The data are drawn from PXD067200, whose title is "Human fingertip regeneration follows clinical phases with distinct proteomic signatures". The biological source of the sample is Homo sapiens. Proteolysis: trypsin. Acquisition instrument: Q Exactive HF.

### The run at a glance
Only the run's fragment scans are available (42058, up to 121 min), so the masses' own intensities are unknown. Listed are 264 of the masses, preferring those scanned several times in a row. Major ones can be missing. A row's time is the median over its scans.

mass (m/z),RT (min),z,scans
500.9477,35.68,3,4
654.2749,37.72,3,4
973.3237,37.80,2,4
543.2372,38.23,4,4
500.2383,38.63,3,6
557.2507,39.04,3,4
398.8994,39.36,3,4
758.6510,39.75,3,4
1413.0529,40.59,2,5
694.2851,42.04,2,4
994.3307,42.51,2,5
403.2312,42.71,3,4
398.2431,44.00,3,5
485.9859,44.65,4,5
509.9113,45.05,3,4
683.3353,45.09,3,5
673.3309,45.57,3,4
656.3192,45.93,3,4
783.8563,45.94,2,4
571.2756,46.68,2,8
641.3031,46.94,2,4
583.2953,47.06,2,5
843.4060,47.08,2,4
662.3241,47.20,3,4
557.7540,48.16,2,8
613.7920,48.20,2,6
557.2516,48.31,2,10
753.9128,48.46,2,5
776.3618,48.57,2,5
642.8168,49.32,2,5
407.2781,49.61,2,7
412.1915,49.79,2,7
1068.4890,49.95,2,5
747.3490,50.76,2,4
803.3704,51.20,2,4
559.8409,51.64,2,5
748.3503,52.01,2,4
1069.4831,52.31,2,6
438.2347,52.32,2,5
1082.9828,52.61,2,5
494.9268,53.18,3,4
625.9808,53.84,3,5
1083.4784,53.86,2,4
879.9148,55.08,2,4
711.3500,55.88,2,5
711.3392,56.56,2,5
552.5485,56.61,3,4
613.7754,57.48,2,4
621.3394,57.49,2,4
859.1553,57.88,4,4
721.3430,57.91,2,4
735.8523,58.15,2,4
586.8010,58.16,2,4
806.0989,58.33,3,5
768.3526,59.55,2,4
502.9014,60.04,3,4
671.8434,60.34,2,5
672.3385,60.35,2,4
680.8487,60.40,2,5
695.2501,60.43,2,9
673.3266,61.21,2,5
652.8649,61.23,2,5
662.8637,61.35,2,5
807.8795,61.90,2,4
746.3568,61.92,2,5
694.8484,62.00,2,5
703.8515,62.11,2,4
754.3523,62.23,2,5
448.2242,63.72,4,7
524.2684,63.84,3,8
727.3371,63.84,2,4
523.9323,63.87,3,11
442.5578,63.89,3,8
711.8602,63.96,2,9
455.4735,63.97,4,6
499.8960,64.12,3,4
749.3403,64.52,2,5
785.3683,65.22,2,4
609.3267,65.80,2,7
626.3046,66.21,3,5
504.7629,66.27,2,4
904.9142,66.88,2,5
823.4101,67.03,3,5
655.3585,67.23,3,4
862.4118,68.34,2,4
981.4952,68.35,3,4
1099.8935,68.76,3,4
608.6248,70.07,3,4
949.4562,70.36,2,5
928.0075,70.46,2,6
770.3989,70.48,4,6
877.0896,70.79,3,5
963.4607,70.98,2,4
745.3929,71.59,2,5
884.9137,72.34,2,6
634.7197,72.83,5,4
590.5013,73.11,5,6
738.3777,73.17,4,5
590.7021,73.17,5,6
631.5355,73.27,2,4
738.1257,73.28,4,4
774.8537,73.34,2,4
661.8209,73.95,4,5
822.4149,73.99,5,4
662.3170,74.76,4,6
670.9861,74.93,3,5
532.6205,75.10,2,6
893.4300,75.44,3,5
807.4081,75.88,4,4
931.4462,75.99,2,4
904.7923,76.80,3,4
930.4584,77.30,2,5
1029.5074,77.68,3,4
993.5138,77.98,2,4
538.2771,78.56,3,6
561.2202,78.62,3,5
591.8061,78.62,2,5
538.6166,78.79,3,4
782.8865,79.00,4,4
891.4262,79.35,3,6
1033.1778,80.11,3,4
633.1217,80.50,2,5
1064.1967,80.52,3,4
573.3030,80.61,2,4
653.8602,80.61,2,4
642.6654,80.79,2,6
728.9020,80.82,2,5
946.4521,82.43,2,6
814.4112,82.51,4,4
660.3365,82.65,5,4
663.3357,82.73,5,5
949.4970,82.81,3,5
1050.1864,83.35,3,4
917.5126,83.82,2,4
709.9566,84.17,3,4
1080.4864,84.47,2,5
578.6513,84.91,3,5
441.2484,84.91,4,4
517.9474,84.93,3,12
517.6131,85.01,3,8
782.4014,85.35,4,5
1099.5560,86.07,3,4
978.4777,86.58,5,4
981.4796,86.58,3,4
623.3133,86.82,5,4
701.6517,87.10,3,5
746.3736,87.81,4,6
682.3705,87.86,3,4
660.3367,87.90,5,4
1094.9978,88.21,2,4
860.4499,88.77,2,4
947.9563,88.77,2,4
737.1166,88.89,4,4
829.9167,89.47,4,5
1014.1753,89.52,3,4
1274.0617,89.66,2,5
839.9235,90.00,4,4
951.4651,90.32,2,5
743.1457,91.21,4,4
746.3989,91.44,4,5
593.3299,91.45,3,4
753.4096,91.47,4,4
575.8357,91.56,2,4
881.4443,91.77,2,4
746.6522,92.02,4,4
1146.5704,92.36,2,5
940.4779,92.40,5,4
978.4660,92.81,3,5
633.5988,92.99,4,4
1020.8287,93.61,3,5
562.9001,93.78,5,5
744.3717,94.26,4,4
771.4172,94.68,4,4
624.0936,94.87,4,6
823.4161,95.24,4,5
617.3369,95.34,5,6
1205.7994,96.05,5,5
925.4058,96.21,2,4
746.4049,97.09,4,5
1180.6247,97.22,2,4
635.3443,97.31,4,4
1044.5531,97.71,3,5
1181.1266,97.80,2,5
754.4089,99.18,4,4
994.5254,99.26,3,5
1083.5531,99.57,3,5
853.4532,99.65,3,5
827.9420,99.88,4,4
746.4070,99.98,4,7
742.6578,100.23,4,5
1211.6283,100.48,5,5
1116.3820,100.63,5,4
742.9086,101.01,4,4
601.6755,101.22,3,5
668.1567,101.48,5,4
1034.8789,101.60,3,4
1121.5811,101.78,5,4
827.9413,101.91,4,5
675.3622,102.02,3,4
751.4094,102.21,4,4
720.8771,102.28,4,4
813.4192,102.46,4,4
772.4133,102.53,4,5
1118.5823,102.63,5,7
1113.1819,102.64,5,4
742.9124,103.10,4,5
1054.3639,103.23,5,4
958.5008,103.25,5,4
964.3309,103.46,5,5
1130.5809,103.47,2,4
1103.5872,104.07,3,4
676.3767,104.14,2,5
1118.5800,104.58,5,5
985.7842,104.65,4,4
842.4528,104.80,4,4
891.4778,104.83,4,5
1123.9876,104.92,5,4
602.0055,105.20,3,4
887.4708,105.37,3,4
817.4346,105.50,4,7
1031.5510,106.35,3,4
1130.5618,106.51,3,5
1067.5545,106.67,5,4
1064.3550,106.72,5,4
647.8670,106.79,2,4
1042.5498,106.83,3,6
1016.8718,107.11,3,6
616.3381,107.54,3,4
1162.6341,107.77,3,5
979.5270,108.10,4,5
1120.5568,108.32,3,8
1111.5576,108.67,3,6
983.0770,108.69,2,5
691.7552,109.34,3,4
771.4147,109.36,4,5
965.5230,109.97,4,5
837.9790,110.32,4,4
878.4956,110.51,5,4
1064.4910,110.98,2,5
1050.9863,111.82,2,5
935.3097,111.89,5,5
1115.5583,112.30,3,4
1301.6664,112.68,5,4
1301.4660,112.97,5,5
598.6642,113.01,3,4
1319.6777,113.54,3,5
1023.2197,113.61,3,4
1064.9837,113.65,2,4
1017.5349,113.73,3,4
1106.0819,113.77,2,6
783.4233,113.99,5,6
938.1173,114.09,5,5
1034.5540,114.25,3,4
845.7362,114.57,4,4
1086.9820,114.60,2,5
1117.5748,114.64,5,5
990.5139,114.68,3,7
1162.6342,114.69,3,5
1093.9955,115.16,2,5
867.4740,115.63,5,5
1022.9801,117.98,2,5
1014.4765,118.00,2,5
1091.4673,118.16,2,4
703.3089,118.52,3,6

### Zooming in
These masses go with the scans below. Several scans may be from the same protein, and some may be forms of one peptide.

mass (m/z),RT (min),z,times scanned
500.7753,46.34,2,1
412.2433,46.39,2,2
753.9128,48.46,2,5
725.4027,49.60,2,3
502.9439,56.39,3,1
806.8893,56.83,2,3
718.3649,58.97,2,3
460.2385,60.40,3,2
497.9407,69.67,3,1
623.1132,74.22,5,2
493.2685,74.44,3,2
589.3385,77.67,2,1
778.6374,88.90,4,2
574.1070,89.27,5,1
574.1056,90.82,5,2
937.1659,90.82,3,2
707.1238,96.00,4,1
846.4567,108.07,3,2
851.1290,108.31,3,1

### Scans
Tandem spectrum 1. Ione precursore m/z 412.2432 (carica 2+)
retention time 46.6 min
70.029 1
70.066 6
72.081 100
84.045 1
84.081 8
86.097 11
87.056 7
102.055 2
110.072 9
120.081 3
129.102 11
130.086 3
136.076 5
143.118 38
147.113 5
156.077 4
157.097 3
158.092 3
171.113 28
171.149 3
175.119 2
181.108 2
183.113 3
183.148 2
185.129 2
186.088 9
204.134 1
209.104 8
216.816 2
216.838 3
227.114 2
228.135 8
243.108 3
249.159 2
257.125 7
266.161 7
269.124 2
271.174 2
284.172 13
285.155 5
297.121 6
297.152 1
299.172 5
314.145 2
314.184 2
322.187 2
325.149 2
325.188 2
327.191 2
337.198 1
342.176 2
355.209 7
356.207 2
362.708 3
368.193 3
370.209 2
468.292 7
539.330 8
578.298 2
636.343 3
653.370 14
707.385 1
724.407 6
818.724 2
Fragment matches: y1 (147.11), y2 (284.17), y3 (355.21), y4 (468.29), y5 (539.33), y6 (653.37), y6^2 (327.19), y7 (724.41), y7^2 (362.71), b2 (171.11), b3 (285.16), y1-H2O (129.10), y1-NH3 (130.09), y2-H2O (266.16), y3-H2O (337.20), y6-NH3 (636.34), y7-NH3 (707.39), a2 (143.12), AN-CO internal (158.09), AH-CO internal (181.11), AL internal (185.13), AN internal (186.09), AH internal (209.10), ANA internal (257.13), NAL internal (299.17), LAH internal (322.19), ANAL internal (370.21), imm(V) (72.08), imm(K-NH3) (84.08), imm(L/I) (86.10), imm(N) (87.06), imm(H) (110.07)
Suggested sequence: VANALAHK (prob. 99%)
Protein: Hemoglobin subunit beta (HBB, P68871) (or a close relative)

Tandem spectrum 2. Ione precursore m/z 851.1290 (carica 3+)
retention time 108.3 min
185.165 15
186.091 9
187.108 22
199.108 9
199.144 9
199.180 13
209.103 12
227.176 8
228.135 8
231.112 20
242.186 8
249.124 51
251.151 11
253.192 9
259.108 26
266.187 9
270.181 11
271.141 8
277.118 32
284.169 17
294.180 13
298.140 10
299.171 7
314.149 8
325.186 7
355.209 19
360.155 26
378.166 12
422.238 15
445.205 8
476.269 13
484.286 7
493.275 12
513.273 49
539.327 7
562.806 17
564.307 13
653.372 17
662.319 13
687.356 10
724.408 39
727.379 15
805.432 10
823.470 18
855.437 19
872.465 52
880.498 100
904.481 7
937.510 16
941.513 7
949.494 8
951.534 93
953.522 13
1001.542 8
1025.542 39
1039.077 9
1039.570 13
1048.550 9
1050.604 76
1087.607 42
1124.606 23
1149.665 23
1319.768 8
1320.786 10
Relative to scan 1, this peptide measures about 1727.89 Da heavier. The peaks in common include scan 1's y2, y3, y5, y6 and y7.
Fragment matches: y2 (284.17), y3 (355.21), y5 (539.33), y6 (653.37), y7 (724.41), y8 (823.47), y9 (880.50), y10 (951.53), y10^2 (476.27), y11 (1050.60), y12 (1149.67), y13 (1319.77), y20^2 (1039.08), y21^2 (1087.61), b2 (277.12), b3 (378.17), b2-H2O (259.11), b3-H2O (360.16), a2 (249.12), TP internal (199.11), VV internal (199.14), AH internal (209.10), VQ internal (228.14), K[+42.0106]V-CO internal (242.19), K[+42.0106]V internal (270.18), QAA internal (271.14), PPV internal (294.18), QK[+42.0106] internal (299.17), PVQ internal (325.19), PPVQ internal (422.24), PPVQA internal (493.28), y20^2 13C (1039.57)
Suggested sequence: EFTPPVQAAYQK[+42.0106]VVAGVANALAHK (prob. 90%)
Protein: Hemoglobin subunit beta (HBB, P68871) (or a close relative)

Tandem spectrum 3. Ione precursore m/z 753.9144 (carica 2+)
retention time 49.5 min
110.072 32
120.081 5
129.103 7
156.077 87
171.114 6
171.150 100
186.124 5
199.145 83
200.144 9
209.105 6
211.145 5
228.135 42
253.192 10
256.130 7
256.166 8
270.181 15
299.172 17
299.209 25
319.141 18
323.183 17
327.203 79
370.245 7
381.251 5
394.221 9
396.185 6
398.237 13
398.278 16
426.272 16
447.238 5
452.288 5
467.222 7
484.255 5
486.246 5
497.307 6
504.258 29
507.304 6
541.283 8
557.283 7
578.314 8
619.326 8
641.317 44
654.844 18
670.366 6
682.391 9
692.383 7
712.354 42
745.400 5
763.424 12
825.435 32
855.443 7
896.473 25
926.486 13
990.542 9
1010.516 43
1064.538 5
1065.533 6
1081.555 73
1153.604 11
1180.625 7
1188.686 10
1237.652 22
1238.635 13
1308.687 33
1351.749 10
Fragment matches: y1 (156.08), y2 (319.14), y3 (504.26), y4 (641.32), y5 (712.35), y6 (825.44), y7 (896.47), y8 (1010.52), y9 (1081.56), y9^2 (541.28), y10 (1180.63), y11 (1237.65), y11^2 (619.33), y12 (1308.69), y12^2 (654.84), b2 (199.15), b3 (270.18), b4 (327.20), b5 (426.27), b6 (497.31), b8 (682.39), b12 (1188.69), b13 (1351.75), y3-H2O (486.25), y9-NH3 (1064.54), a2 (171.15), a4 (299.21), a5 (398.28), p-NH3^2 (745.40), VA internal (171.11), AH internal (209.11), VAG internal (228.14), ALA internal (256.17), NAL internal (299.17), HK[+57.0215] internal (323.18), AHK[+57.0215] internal (394.22), LAHK[+57.0215] internal (507.30), AHK[+57.0215]Y internal (557.28), imm(H) (110.07), y9-NH3 13C (1065.53)
Suggested sequence: VVAGVANALAHK[+57.0215]YH (prob. 70%); alternatively VVAGVANALAH[+57.0215]KYH (prob. 5%)
Protein: Hemoglobin subunit beta (HBB, P68871) (or a close relative), if the peptide is right

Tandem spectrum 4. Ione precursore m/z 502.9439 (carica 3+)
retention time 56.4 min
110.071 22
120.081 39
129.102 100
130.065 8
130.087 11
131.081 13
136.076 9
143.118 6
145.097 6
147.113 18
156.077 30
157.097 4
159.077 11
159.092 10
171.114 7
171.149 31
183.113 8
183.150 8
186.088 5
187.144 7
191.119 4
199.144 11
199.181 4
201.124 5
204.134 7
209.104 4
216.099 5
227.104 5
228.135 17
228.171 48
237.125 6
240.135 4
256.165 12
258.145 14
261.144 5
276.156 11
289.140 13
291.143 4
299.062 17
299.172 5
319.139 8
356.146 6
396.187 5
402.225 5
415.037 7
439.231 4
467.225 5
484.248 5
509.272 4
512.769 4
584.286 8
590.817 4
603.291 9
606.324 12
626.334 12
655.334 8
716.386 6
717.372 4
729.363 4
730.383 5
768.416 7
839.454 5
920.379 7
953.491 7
Fragment matches: y1 (156.08), y2 (319.14), y5 (655.33), y6 (768.42), y7 (839.45), y8 (953.49), y9^2 (512.77), y11^2 (590.82), y12^2 (626.33), b1 (157.10), b2 (256.17), a1 (129.10), a2 (228.17), VA-CO internal (143.12), VA internal (171.11), AN internal (186.09), AH internal (209.10), VAG internal (228.14), NAL internal (299.17), imm(H) (110.07), imm(Y) (136.08)
Suggested sequence: [+57.0215]-VVAGVANALAHKYH (prob. 80%)
Protein: Hemoglobin subunit beta (HBB, P68871) (or a close relative), if the peptide is right

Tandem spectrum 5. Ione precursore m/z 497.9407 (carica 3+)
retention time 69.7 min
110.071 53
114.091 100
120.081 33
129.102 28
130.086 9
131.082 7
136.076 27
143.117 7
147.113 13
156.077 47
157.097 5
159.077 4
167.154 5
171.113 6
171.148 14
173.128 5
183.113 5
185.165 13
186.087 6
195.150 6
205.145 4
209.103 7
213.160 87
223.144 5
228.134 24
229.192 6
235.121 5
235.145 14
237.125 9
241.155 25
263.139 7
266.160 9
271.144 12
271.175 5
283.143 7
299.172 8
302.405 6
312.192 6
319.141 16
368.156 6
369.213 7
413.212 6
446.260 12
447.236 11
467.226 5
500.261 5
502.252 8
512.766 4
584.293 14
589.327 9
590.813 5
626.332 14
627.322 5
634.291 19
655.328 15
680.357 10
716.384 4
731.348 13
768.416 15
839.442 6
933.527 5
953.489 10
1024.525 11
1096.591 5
Fragment matches: y1 (156.08), y2 (319.14), y3 (447.24), y4 (584.29), y5 (655.33), y6 (768.42), y7 (839.44), y8 (953.49), y9 (1024.53), y9^2 (512.77), y11^2 (590.81), y12^2 (626.33), b2 (241.16), b3 (312.19), b4 (369.21), b2-H2O (223.14), a1 (114.09), a2 (213.16), GV-CO internal (129.10), VA-CO internal (143.12), GV internal (157.10), VA internal (171.11), AN internal (186.09), AH internal (209.10), VAG internal (228.13), HK internal (266.16), NAL internal (299.17), AHKY internal (500.26), imm(H) (110.07), imm(Y) (136.08)
Suggested sequence: [+42.0106]-VVAGVANALAHKYH (prob. 85%)
Protein: Hemoglobin subunit beta (HBB, P68871) (or a close relative)

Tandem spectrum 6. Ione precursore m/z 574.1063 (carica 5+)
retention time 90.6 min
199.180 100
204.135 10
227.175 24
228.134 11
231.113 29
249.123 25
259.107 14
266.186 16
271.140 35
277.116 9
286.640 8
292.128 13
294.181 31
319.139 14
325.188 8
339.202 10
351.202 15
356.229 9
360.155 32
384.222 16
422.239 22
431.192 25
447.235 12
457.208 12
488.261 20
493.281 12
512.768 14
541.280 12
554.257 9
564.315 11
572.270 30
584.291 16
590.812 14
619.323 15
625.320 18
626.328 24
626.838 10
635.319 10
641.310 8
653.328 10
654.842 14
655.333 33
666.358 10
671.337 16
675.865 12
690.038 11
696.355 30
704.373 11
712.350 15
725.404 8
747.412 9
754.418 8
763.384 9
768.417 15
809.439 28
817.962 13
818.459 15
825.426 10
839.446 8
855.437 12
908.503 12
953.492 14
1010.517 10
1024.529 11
Compared with scan 5, this peptide measures about 1374.69 Da heavier. The peaks in common include scan 5's y5, y6, y7, y8, y9, y9^2, y11^2 and y12^2.
Fragment matches: y2 (319.14), y3 (447.24), y4 (584.29), y5 (655.33), y6 (768.42), y7 (839.45), y8 (953.49), y9 (1024.53), y9^2 (512.77), y11^2 (590.81), y12^2 (626.33), y13^2 (675.87), y14^2 (725.40), y15^2 (817.96), y18^3 (666.36), y19^3 (690.04), b2 (277.12), b5 (572.27), b6 (671.34), y15-NH3^2 (809.44), b2-H2O (259.11), b3-H2O (360.16), b4-H2O (457.21), b5-H2O (554.26), b6-H2O (653.33), a2 (249.12), VAG internal (228.13), QAA internal (271.14), PPV internal (294.18), PVQ internal (325.19), PPVQ internal (422.24), PPVQAA internal (564.32), y15^2 13C (818.46)
Suggested sequence: EFTPPVQAAYQK[+57.0215]VVAGVANALAHKYH (prob. 70%)
Protein: Hemoglobin subunit beta (HBB, P68871) (or a close relative), if the peptide is right

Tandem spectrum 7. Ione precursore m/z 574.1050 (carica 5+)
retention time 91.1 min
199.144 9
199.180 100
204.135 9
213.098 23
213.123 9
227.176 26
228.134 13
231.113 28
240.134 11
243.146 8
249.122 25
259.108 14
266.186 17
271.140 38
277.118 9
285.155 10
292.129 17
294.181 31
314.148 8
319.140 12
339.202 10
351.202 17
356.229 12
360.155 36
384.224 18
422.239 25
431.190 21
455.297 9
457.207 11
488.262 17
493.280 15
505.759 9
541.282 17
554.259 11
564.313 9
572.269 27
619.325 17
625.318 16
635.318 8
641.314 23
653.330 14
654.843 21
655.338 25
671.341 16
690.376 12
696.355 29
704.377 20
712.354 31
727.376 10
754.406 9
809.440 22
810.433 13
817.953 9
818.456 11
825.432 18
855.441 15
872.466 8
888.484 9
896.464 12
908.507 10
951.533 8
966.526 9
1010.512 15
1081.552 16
Fragment matches: y2 (319.14), y4 (641.31), y5 (712.35), y6 (825.43), y7 (896.46), y8 (1010.51), y8^2 (505.76), y9 (1081.55), y9^2 (541.28), y11^2 (619.33), y12^2 (654.84), y13^2 (704.38), y15^2 (817.95), b2 (277.12), b5 (572.27), b6 (671.34), y15-NH3^2 (809.44), b2-H2O (259.11), b3-H2O (360.16), b4-H2O (457.21), b5-H2O (554.26), b6-H2O (653.33), a2 (249.12), VAG internal (228.13), QAA internal (271.14), VAN internal (285.16), PPV internal (294.18), QKV internal (356.23), PPVQ internal (422.24), QKVV internal (455.30), PPVQAA internal (564.31), y12^2 13C (655.34), y15^2 13C (818.46)
Suggested sequence: EFTPPVQAAYQKVVAGVANALAH[+57.0215]KYH (prob. 40%); alternatively EFTPPVQAAYQKVVAGVANALAHK[+57.0215]YH (prob. 30%); alternatively EFTPPVQAAYQKVVAGVANALAHKYH[+57.0215] (prob. 5%)
Protein: Hemoglobin subunit beta (HBB, P68871) (or a close relative), if the peptide is right

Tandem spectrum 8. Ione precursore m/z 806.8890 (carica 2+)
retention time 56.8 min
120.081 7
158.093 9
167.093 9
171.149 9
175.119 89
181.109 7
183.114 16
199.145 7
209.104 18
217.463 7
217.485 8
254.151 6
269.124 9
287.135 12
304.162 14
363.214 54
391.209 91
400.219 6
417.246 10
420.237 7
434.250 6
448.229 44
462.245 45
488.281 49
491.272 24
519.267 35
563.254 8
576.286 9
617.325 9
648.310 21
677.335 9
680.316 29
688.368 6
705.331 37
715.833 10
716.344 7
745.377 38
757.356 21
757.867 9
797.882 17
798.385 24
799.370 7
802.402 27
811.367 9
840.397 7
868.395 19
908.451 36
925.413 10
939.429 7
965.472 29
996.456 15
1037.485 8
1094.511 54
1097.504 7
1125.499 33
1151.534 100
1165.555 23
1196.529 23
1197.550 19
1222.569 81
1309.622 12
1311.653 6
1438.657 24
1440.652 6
Fragment matches: none
Suggested sequence: not identified

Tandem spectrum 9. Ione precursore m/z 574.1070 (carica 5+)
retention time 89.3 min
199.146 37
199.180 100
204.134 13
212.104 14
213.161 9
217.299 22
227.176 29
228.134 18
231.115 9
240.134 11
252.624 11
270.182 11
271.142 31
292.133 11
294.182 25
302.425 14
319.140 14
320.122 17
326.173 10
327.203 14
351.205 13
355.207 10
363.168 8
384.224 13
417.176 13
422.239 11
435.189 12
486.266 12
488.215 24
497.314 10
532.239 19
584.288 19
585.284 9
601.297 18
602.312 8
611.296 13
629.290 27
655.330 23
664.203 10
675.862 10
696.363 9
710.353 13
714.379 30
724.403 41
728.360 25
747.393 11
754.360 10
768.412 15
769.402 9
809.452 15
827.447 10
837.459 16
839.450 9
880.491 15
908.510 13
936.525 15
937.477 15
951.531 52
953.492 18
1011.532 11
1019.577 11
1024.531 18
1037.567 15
Fragment matches: y2 (319.14), y4 (584.29), y5 (655.33), y6 (768.41), y7 (839.45), y8 (953.49), y9 (1024.53), y13^2 (675.86), b3 (435.19), b4 (532.24), b5 (629.29), b6 (728.36), b3-H2O (417.18), b6-H2O (710.35), a5 (601.30), VAG internal (228.13), VVA internal (270.18), QAA internal (271.14), PPV internal (294.18), VVAG internal (327.20), AYQ internal (363.17), PPVQ internal (422.24)
Suggested sequence: [+57.0215]-EFTPPVQAAYQKVVAGVANALAHKYH (prob. 40%)
Protein: Hemoglobin subunit beta (HBB, P68871) (or a close relative), if the peptide is right

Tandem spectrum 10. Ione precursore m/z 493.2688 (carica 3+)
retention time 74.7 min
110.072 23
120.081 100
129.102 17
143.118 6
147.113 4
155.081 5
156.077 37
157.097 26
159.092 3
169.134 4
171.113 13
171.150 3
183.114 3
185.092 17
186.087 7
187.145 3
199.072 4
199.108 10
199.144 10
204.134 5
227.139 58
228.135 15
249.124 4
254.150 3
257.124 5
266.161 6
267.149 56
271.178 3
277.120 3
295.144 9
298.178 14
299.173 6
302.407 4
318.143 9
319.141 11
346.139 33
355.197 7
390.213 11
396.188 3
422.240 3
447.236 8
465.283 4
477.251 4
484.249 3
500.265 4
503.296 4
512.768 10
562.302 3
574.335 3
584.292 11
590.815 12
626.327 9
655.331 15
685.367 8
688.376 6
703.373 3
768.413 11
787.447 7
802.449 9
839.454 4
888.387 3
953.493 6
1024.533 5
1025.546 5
Relative to scan 5, the neutral mass is about 14.02 Da lighter. The peaks in common include that scan's y5, y6, y7, y8, y9, y9^2, y11^2 and y12^2. Shifted by that mass: that scan's b2 to 227.14, b3 to 298.18, b4 to 355.20.
Fragment matches: y1 (156.08), y2 (319.14), y3 (447.24), y4 (584.29), y5 (655.33), y6 (768.41), y7 (839.45), y8 (953.49), y8^2 (477.25), y9 (1024.53), y9^2 (512.77), y10^2 (562.30), y11^2 (590.82), y12^2 (626.33), b2 (227.14), b3 (298.18), b4 (355.20), a2 (199.14), VAG internal (228.14), ANA internal (257.12), NAL internal (299.17), AHKY internal (500.27), imm(H) (110.07)
Suggested sequence: [+27.9949]-VVAGVANALAHKYH (prob. 85%)
Protein: Hemoglobin subunit beta (HBB, P68871) (or a close relative)

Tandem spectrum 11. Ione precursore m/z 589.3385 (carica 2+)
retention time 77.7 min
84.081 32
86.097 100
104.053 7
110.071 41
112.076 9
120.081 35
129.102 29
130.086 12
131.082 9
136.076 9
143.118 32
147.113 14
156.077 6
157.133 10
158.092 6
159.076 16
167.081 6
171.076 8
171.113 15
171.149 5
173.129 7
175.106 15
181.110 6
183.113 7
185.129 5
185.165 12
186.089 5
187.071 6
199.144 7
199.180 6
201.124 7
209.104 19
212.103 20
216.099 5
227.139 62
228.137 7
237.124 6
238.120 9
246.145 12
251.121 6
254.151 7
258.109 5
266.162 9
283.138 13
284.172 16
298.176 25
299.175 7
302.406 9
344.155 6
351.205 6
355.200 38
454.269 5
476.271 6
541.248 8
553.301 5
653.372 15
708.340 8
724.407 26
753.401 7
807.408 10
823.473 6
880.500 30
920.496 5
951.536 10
Compared with scan 10, the neutral mass is about 300.12 Da lighter. Shared peaks include scan 10's b2, b3 and b4. Moved by the same mass, divided by the ion's charge: scan 10's y3 to 147.11 (y1 here), y4 to 284.17 (y2 here), y8 to 653.37 (y6 here), y9 to 724.41 (y7 here), y12^2 to 476.27 (y10^2 here).
Fragment matches: y1 (147.11), y2 (284.17), y6 (653.37), y7 (724.41), y9 (880.50), y10 (951.54), y10^2 (476.27), b2 (227.14), b3 (298.18), b4 (355.20), b5 (454.27), b9 (823.47), y1-H2O (129.10), y1-NH3 (130.09), y2-H2O (266.16), a2 (199.14), VA-CO internal (143.12), AL-CO internal (157.13), AN-CO internal (158.09), VA internal (171.11), AH-CO internal (181.11), AL internal (185.13), AN internal (186.09), AH internal (209.10), imm(K-NH3) (84.08), imm(L/I) (86.10), imm(H) (110.07)
Suggested sequence: [+27.9949]-VVAGVANALAHK (prob. 85%)
Protein: Hemoglobin subunit beta (HBB, P68871) (or a close relative)

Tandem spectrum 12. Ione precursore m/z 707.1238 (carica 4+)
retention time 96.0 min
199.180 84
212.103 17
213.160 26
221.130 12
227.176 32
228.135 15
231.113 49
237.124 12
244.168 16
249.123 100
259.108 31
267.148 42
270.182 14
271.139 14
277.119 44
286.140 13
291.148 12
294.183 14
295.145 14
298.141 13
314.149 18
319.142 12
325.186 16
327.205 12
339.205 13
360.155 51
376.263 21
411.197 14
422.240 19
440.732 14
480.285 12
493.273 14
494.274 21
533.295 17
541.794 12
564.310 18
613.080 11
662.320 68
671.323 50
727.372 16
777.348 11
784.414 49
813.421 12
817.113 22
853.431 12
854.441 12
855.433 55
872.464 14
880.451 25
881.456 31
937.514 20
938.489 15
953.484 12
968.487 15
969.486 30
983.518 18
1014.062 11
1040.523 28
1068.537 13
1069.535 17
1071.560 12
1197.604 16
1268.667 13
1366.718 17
Fragment matches: y2 (319.14), y5 (671.32), y6 (784.41), y7 (855.43), y8 (969.49), y9 (1040.52), y13 (1366.72), y19^2 (1014.06), b2 (277.12), b2-H2O (259.11), b3-H2O (360.16), a2 (249.12), VAG internal (228.14), VVA internal (270.18), QAA internal (271.14), PVQ internal (325.19), PPVQ internal (422.24), PPVQA internal (493.27), PPVQAA internal (564.31)
Suggested sequence: EFTPPVQAAYQKVVAGVANALAH[+15.9949]KYH (prob. 35%)
Protein: Hemoglobin subunit beta (HBB, P68871) (or a close relative), if the peptide is right

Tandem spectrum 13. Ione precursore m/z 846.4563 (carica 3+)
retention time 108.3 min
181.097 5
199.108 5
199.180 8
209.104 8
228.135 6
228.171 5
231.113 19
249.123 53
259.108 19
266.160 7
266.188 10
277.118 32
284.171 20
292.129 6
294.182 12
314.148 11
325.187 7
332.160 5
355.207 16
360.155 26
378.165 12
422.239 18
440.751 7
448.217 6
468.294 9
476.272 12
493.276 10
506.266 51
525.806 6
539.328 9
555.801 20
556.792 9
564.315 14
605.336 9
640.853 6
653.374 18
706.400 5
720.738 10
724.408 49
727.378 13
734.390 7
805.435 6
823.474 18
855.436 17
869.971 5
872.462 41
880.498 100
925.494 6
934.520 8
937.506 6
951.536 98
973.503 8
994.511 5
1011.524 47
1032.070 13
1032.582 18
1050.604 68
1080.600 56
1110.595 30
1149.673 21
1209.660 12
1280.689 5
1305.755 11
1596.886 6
Against scan 11, this peptide measures about 1359.68 Da heavier. Shared peaks include scan 11's y2, y6, y7, y9, y10 and y10^2.
Fragment matches: y2 (284.17), y3 (355.21), y4 (468.29), y5 (539.33), y6 (653.37), y7 (724.41), y8 (823.47), y9 (880.50), y9^2 (440.75), y10 (951.54), y10^2 (476.27), y11 (1050.60), y11^2 (525.81), y12 (1149.67), y13 (1305.76), y15 (1596.89), y20^2 (1032.07), y21^2 (1080.60), y21^3 (720.74), b2 (277.12), b3 (378.17), y2-H2O (266.16), y10-NH3 (934.52), y18-NH3^2 (925.49), b2-H2O (259.11), b3-H2O (360.16), a2 (249.12), TP-H2O internal (181.10), TP internal (199.11), AH internal (209.10), VQ internal (228.14), YQ internal (292.13), PPV internal (294.18), PVQ internal (325.19), PPVQ internal (422.24), YQK[+27.9949] internal (448.22), PPVQA internal (493.28), PPVQAA internal (564.32)
Suggested sequence: EFTPPVQAAYQK[+27.9949]VVAGVANALAHK (prob. 90%)
Protein: Hemoglobin subunit beta (HBB, P68871) (or a close relative)

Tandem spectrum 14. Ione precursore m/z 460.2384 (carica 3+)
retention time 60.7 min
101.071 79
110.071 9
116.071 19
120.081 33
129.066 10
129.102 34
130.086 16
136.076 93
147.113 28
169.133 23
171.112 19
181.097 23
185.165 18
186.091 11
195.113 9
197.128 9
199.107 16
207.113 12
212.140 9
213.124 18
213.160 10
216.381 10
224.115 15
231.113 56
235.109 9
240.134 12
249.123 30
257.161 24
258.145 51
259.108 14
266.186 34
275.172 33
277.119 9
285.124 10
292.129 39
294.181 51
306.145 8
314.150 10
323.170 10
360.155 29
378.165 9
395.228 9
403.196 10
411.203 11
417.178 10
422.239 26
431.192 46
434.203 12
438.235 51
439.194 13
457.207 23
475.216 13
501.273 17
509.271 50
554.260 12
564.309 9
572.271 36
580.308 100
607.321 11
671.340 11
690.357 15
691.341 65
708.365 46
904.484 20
Compared with scan 13, this peptide measures about 1158.65 Da lighter. Recurring here: that scan's b2 and b3. Moved by the same mass, divided by the ion's charge: that scan's y15 to 438.24 (y3 here), y21^2 to 501.27 (y9^2 here).
Fragment matches: y1 (147.11), y2 (275.17), y3 (438.24), y4 (509.27), y5 (580.31), y6 (708.37), y8 (904.48), y9^2 (501.27), b2 (277.12), b3 (378.17), b4 (475.22), b5 (572.27), b6 (671.34), y1-H2O (129.10), y1-NH3 (130.09), y2-H2O (257.16), y2-NH3 (258.15), y6-NH3 (691.34), b2-H2O (259.11), b3-H2O (360.16), b4-H2O (457.21), b5-H2O (554.26), a2 (249.12), PV-CO internal (169.13), TP-CO internal (171.11), TP-H2O internal (181.10), PP internal (195.11), PV internal (197.13), TP internal (199.11), AY-CO internal (207.11), AY internal (235.11), YQ internal (292.13), PPV internal (294.18), AAY internal (306.15), TPPV internal (395.23), PPVQ internal (422.24), QAAY internal (434.20), imm(Q) (101.07), imm(F) (120.08), imm(Y) (136.08)
Suggested sequence: EFTPPVQAAYQK (prob. 99%)
Protein: Hemoglobin subunit beta (HBB, P68871) (or a close relative)

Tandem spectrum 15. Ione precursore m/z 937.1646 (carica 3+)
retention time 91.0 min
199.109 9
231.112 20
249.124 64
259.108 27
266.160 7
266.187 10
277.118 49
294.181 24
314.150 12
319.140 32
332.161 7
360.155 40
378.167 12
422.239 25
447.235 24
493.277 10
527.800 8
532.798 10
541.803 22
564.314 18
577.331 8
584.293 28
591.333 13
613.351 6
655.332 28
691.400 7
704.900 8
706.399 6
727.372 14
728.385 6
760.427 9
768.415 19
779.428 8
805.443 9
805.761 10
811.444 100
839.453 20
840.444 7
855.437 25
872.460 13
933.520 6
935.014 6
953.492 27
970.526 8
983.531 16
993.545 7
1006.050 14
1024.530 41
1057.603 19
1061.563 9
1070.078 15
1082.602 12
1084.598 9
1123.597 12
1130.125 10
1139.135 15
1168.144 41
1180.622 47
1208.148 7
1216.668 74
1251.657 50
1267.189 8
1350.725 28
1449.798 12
Relative to scan 14, this peptide measures about 1430.78 Da heavier. The peaks in common include that scan's b2 and b3. Moved by the same mass, divided by the ion's charge: scan 14's y9^2 to 1216.67 (y23^2 here).
Fragment matches: y2 (319.14), y3 (447.24), y4 (584.29), y5 (655.33), y6 (768.42), y7 (839.45), y8 (953.49), y9 (1024.53), y10 (1123.60), y11 (1180.62), y12 (1251.66), y13 (1350.73), y14 (1449.80), y17^2 (935.01), y18^2 (970.53), y19^2 (1006.05), y20^2 (1070.08), y22^2 (1168.14), y23^2 (1216.67), y23^3 (811.44), y24^2 (1267.19), b2 (277.12), b3 (378.17), y20-NH3^2 (1061.56), y23-NH3^2 (1208.15), b2-H2O (259.11), b3-H2O (360.16), a2 (249.12), TP internal (199.11), HK internal (266.16), PPV internal (294.18), PPVQ internal (422.24), PPVQA internal (493.28), PPVQAA internal (564.31)
Suggested sequence: EFTPPVQAAYQKVVAGVANALAHKYH (prob. 99%)
Protein: Hemoglobin subunit beta (HBB, P68871) (or a close relative)

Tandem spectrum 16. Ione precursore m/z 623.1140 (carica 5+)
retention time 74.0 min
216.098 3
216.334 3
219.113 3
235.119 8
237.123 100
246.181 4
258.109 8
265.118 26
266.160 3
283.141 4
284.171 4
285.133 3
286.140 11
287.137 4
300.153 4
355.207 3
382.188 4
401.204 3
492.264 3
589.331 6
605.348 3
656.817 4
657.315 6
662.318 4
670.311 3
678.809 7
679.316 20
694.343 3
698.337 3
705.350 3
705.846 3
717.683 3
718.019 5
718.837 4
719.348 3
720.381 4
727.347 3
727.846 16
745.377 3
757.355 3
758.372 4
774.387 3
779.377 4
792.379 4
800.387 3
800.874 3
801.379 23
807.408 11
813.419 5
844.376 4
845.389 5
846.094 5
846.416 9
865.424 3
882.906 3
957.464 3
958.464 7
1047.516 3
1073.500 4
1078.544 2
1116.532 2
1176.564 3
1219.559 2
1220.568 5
Fragment matches: none
Suggested sequence: no peptide assigned

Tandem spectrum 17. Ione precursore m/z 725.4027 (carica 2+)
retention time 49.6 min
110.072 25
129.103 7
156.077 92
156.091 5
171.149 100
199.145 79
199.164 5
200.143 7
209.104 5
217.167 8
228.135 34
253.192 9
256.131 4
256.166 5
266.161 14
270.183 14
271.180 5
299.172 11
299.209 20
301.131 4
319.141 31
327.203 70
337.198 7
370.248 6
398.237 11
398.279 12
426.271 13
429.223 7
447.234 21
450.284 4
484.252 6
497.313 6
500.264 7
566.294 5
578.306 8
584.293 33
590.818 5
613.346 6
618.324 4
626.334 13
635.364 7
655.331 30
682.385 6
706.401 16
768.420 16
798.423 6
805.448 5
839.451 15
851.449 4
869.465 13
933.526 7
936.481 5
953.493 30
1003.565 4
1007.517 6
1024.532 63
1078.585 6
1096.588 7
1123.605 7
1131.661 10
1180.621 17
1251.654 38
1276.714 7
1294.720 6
Relative to scan 10, this peptide measures about 27.99 Da lighter. Shared peaks include that scan's y4, y5, y6, y7, y8, y9, y11^2 and y12^2. Moved by the same mass: that scan's b2 to 199.15, b3 to 270.18, b4 to 327.20.
Fragment matches: y1 (156.08), y2 (319.14), y3 (447.23), y4 (584.29), y5 (655.33), y6 (768.42), y7 (839.45), y8 (953.49), y9 (1024.53), y10 (1123.61), y11 (1180.62), y11^2 (590.82), y12 (1251.65), y12^2 (626.33), b2 (199.15), b3 (270.18), b4 (327.20), b5 (426.27), b6 (497.31), b8 (682.39), b11 (1003.57), b12 (1131.66), b13 (1294.72), y2-H2O (301.13), y3-H2O (429.22), y8-NH3 (936.48), y9-NH3 (1007.52), b13-H2O (1276.71), a2 (171.15), a4 (299.21), a5 (398.28), AH internal (209.10), VAG internal (228.14), ALA internal (256.17), HK internal (266.16), NAL internal (299.17), AHK internal (337.20), LAHK internal (450.28), AHKY internal (500.26), imm(H) (110.07)
Suggested sequence: VVAGVANALAHKYH (prob. 99%)
Protein: Hemoglobin subunit beta (HBB, P68871) (or a close relative)

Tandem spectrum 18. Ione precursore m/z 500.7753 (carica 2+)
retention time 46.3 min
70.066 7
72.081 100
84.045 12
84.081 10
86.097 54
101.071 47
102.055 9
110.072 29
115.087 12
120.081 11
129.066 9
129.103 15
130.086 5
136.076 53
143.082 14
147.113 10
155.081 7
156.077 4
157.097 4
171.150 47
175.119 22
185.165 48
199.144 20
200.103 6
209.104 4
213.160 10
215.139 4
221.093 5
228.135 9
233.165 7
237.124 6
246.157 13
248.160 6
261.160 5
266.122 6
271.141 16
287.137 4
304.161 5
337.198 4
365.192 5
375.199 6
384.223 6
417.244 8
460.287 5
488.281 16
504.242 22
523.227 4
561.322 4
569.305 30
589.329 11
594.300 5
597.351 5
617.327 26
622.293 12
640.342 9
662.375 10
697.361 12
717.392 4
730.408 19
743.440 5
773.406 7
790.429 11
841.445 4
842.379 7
Fragment matches: y1 (175.12), y2 (304.16), y3 (375.20), y4 (488.28), y5 (617.33), y7 (773.41), b3 (228.14), b5 (384.22), y2-NH3 (287.14), imm(V) (72.08), imm(E-H2O) (84.05), imm(L/I) (86.10), imm(E) (102.06)
Suggested sequence: GLGVGELAER (prob. 85%)
Protein: Protocadherin beta-15 (PCDHB15, Q9Y5E8)

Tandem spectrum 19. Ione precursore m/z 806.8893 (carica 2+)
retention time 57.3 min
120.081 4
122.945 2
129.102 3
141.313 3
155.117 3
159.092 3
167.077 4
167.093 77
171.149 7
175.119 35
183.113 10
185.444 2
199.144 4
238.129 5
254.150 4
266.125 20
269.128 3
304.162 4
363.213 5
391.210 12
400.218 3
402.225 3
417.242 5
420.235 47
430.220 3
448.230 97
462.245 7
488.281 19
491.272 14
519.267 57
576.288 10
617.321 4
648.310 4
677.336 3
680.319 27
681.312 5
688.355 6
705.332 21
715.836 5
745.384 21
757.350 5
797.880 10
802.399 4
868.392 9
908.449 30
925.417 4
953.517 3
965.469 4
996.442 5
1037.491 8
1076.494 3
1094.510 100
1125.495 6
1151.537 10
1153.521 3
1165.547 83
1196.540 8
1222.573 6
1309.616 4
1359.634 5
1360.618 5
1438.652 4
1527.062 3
Fragment matches: none
Suggested sequence: no confident match

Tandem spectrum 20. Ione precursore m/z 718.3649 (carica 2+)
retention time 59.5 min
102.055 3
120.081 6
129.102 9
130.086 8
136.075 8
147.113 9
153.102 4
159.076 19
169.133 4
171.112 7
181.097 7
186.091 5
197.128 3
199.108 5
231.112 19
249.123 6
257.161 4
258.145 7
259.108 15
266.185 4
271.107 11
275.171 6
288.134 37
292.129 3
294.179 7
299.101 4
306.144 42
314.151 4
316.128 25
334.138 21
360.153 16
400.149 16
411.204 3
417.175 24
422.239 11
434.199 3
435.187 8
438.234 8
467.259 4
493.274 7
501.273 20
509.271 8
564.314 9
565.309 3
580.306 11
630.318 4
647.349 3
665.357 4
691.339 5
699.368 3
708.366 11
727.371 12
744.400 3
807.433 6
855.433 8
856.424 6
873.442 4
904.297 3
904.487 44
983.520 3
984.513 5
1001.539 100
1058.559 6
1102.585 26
Fragment matches: y1 (147.11), y2 (275.17), y3 (438.23), y4 (509.27), y5 (580.31), y6 (708.37), y7 (807.43), y8 (904.49), y9 (1001.54), y9^2 (501.27), y10 (1102.59), b2 (334.14), b3 (435.19), b7 (856.42), y1-H2O (129.10), y1-NH3 (130.09), y2-H2O (257.16), y2-NH3 (258.15), y6-NH3 (691.34), y9-NH3 (984.51), b2-H2O (316.13), b3-H2O (417.18), a1 (159.08), a2 (306.14), PV-CO internal (169.13), TP-CO internal (171.11), TP-H2O internal (181.10), PV internal (197.13), TP internal (199.11), FT-H2O internal (231.11), FT internal (249.12), YQ internal (292.13), PPV internal (294.18), PPVQ internal (422.24), QAAY internal (434.20), PVQAA internal (467.26), PPVQA internal (493.27), PPVQAA internal (564.31), imm(F) (120.08), imm(Y) (136.08)
Suggested sequence: E[+57.0215]FTPPVQAAYQK (prob. 50%); alternatively [+57.0215]-EFTPPVQAAYQK (prob. 20%)
Protein: Hemoglobin subunit beta (HBB, P68871) (or a close relative), if the peptide is right

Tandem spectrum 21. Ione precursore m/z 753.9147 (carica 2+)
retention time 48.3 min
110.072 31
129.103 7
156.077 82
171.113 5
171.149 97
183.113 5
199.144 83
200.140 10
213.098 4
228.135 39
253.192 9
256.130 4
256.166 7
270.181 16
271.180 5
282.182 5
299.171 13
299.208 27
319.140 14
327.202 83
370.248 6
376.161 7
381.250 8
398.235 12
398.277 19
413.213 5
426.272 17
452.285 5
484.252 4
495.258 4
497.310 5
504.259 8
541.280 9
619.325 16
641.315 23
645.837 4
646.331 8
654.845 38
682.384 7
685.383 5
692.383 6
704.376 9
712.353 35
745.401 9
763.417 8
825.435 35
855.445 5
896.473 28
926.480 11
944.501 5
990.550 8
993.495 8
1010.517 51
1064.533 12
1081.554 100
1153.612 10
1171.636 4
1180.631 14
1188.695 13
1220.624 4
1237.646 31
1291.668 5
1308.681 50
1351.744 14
Relative to scan 17, the neutral mass is about 57.02 Da heavier. Shared peaks include that scan's b2, b3, b4, b5, b6, b8, y1 and y2. Moved by the same mass: that scan's b12 to 1188.70, b13 to 1351.74, y3 to 504.26, y4 to 641.32, y5 to 712.35.
Fragment matches: y1 (156.08), y2 (319.14), y3 (504.26), y4 (641.32), y5 (712.35), y6 (825.44), y7 (896.47), y8 (1010.52), y9 (1081.55), y9^2 (541.28), y10 (1180.63), y11 (1237.65), y11^2 (619.33), y12 (1308.68), y12^2 (654.85), y13^2 (704.38), b2 (199.14), b3 (270.18), b4 (327.20), b5 (426.27), b6 (497.31), b8 (682.38), b12 (1188.70), b13 (1351.74), y8-NH3 (993.50), y9-NH3 (1064.53), y11-NH3 (1220.62), y12-NH3^2 (646.33), a2 (171.15), a4 (299.21), a5 (398.28), p-NH3^2 (745.40), VA internal (171.11), VAG internal (228.14), ALA internal (256.17), NAL internal (299.17), imm(H) (110.07)
Suggested sequence: VVAGVANALAHK[+57.0215]YH (prob. 70%); alternatively VVAGVANALAH[+57.0215]KYH (prob. 5%)
Protein: Hemoglobin subunit beta (HBB, P68871) (or a close relative), if the peptide is right

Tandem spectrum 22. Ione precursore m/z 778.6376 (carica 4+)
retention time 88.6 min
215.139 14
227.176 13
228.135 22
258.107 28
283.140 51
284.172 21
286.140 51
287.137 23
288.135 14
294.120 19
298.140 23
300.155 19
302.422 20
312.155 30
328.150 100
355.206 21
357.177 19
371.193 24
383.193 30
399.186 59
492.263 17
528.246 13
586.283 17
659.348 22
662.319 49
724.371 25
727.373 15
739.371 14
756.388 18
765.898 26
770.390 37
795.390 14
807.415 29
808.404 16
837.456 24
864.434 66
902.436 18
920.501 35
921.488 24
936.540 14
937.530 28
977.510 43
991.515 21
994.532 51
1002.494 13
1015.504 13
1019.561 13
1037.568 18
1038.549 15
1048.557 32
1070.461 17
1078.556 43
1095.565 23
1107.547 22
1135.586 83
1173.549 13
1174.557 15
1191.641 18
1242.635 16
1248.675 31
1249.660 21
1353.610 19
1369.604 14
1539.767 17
Fragment matches: none
Suggested sequence: no reliable match

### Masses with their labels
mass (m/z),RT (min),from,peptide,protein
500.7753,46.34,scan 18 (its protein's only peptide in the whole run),GLGVGELAER,PCDHB15 (rests on one peptide)
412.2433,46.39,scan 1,VANALAHK,HBB (or a close relative)
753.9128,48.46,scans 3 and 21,VVAGVANALAHK[+57.0215]YH (uncertain),"HBB (or a close relative), if the peptide is right"
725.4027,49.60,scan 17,VVAGVANALAHKYH,HBB (or a close relative)
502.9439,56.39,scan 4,[+57.0215]-VVAGVANALAHKYH (uncertain),"HBB (or a close relative), if the peptide is right"
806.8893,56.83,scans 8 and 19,unknown,-
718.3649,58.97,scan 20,E[+57.0215]FTPPVQAAYQK (only a guess),"HBB (or a close relative), if the peptide is right"
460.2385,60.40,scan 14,EFTPPVQAAYQK,HBB (or a close relative)
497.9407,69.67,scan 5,[+42.0106]-VVAGVANALAHKYH,HBB (or a close relative)
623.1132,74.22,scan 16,unknown,-
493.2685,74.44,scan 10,[+27.9949]-VVAGVANALAHKYH,HBB (or a close relative)
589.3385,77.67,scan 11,[+27.9949]-VVAGVANALAHK,HBB (or a close relative)
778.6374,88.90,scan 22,unknown,-
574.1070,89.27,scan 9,[+57.0215]-EFTPPVQAAYQKVVAGVANALAHKYH (only a guess),"HBB (or a close relative), if the peptide is right"
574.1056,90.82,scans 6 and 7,EFTPPVQAAYQK[+57.0215]VVAGVANALAHKYH (uncertain),"HBB (or a close relative), if the peptide is right"
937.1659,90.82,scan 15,EFTPPVQAAYQKVVAGVANALAHKYH,HBB (or a close relative)
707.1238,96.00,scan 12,EFTPPVQAAYQKVVAGVANALAH[+15.9949]KYH (only a guess),"HBB (or a close relative), if the peptide is right"
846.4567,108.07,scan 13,EFTPPVQAAYQK[+27.9949]VVAGVANALAHK,HBB (or a close relative)
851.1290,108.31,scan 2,EFTPPVQAAYQK[+42.0106]VVAGVANALAHK,HBB (or a close relative)

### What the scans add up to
- Scans 1, 2, 5, 10, 11, 13, 14, 15 and 17: 6 peptides of Hemoglobin subunit beta (HBB, P68871). These scans cover residues 122-147 of its 147 residues. 3 of the peptides could also come from a close relative. Scans 3, 4, 6, 7, 9, 12, 20 and 21 may belong here too.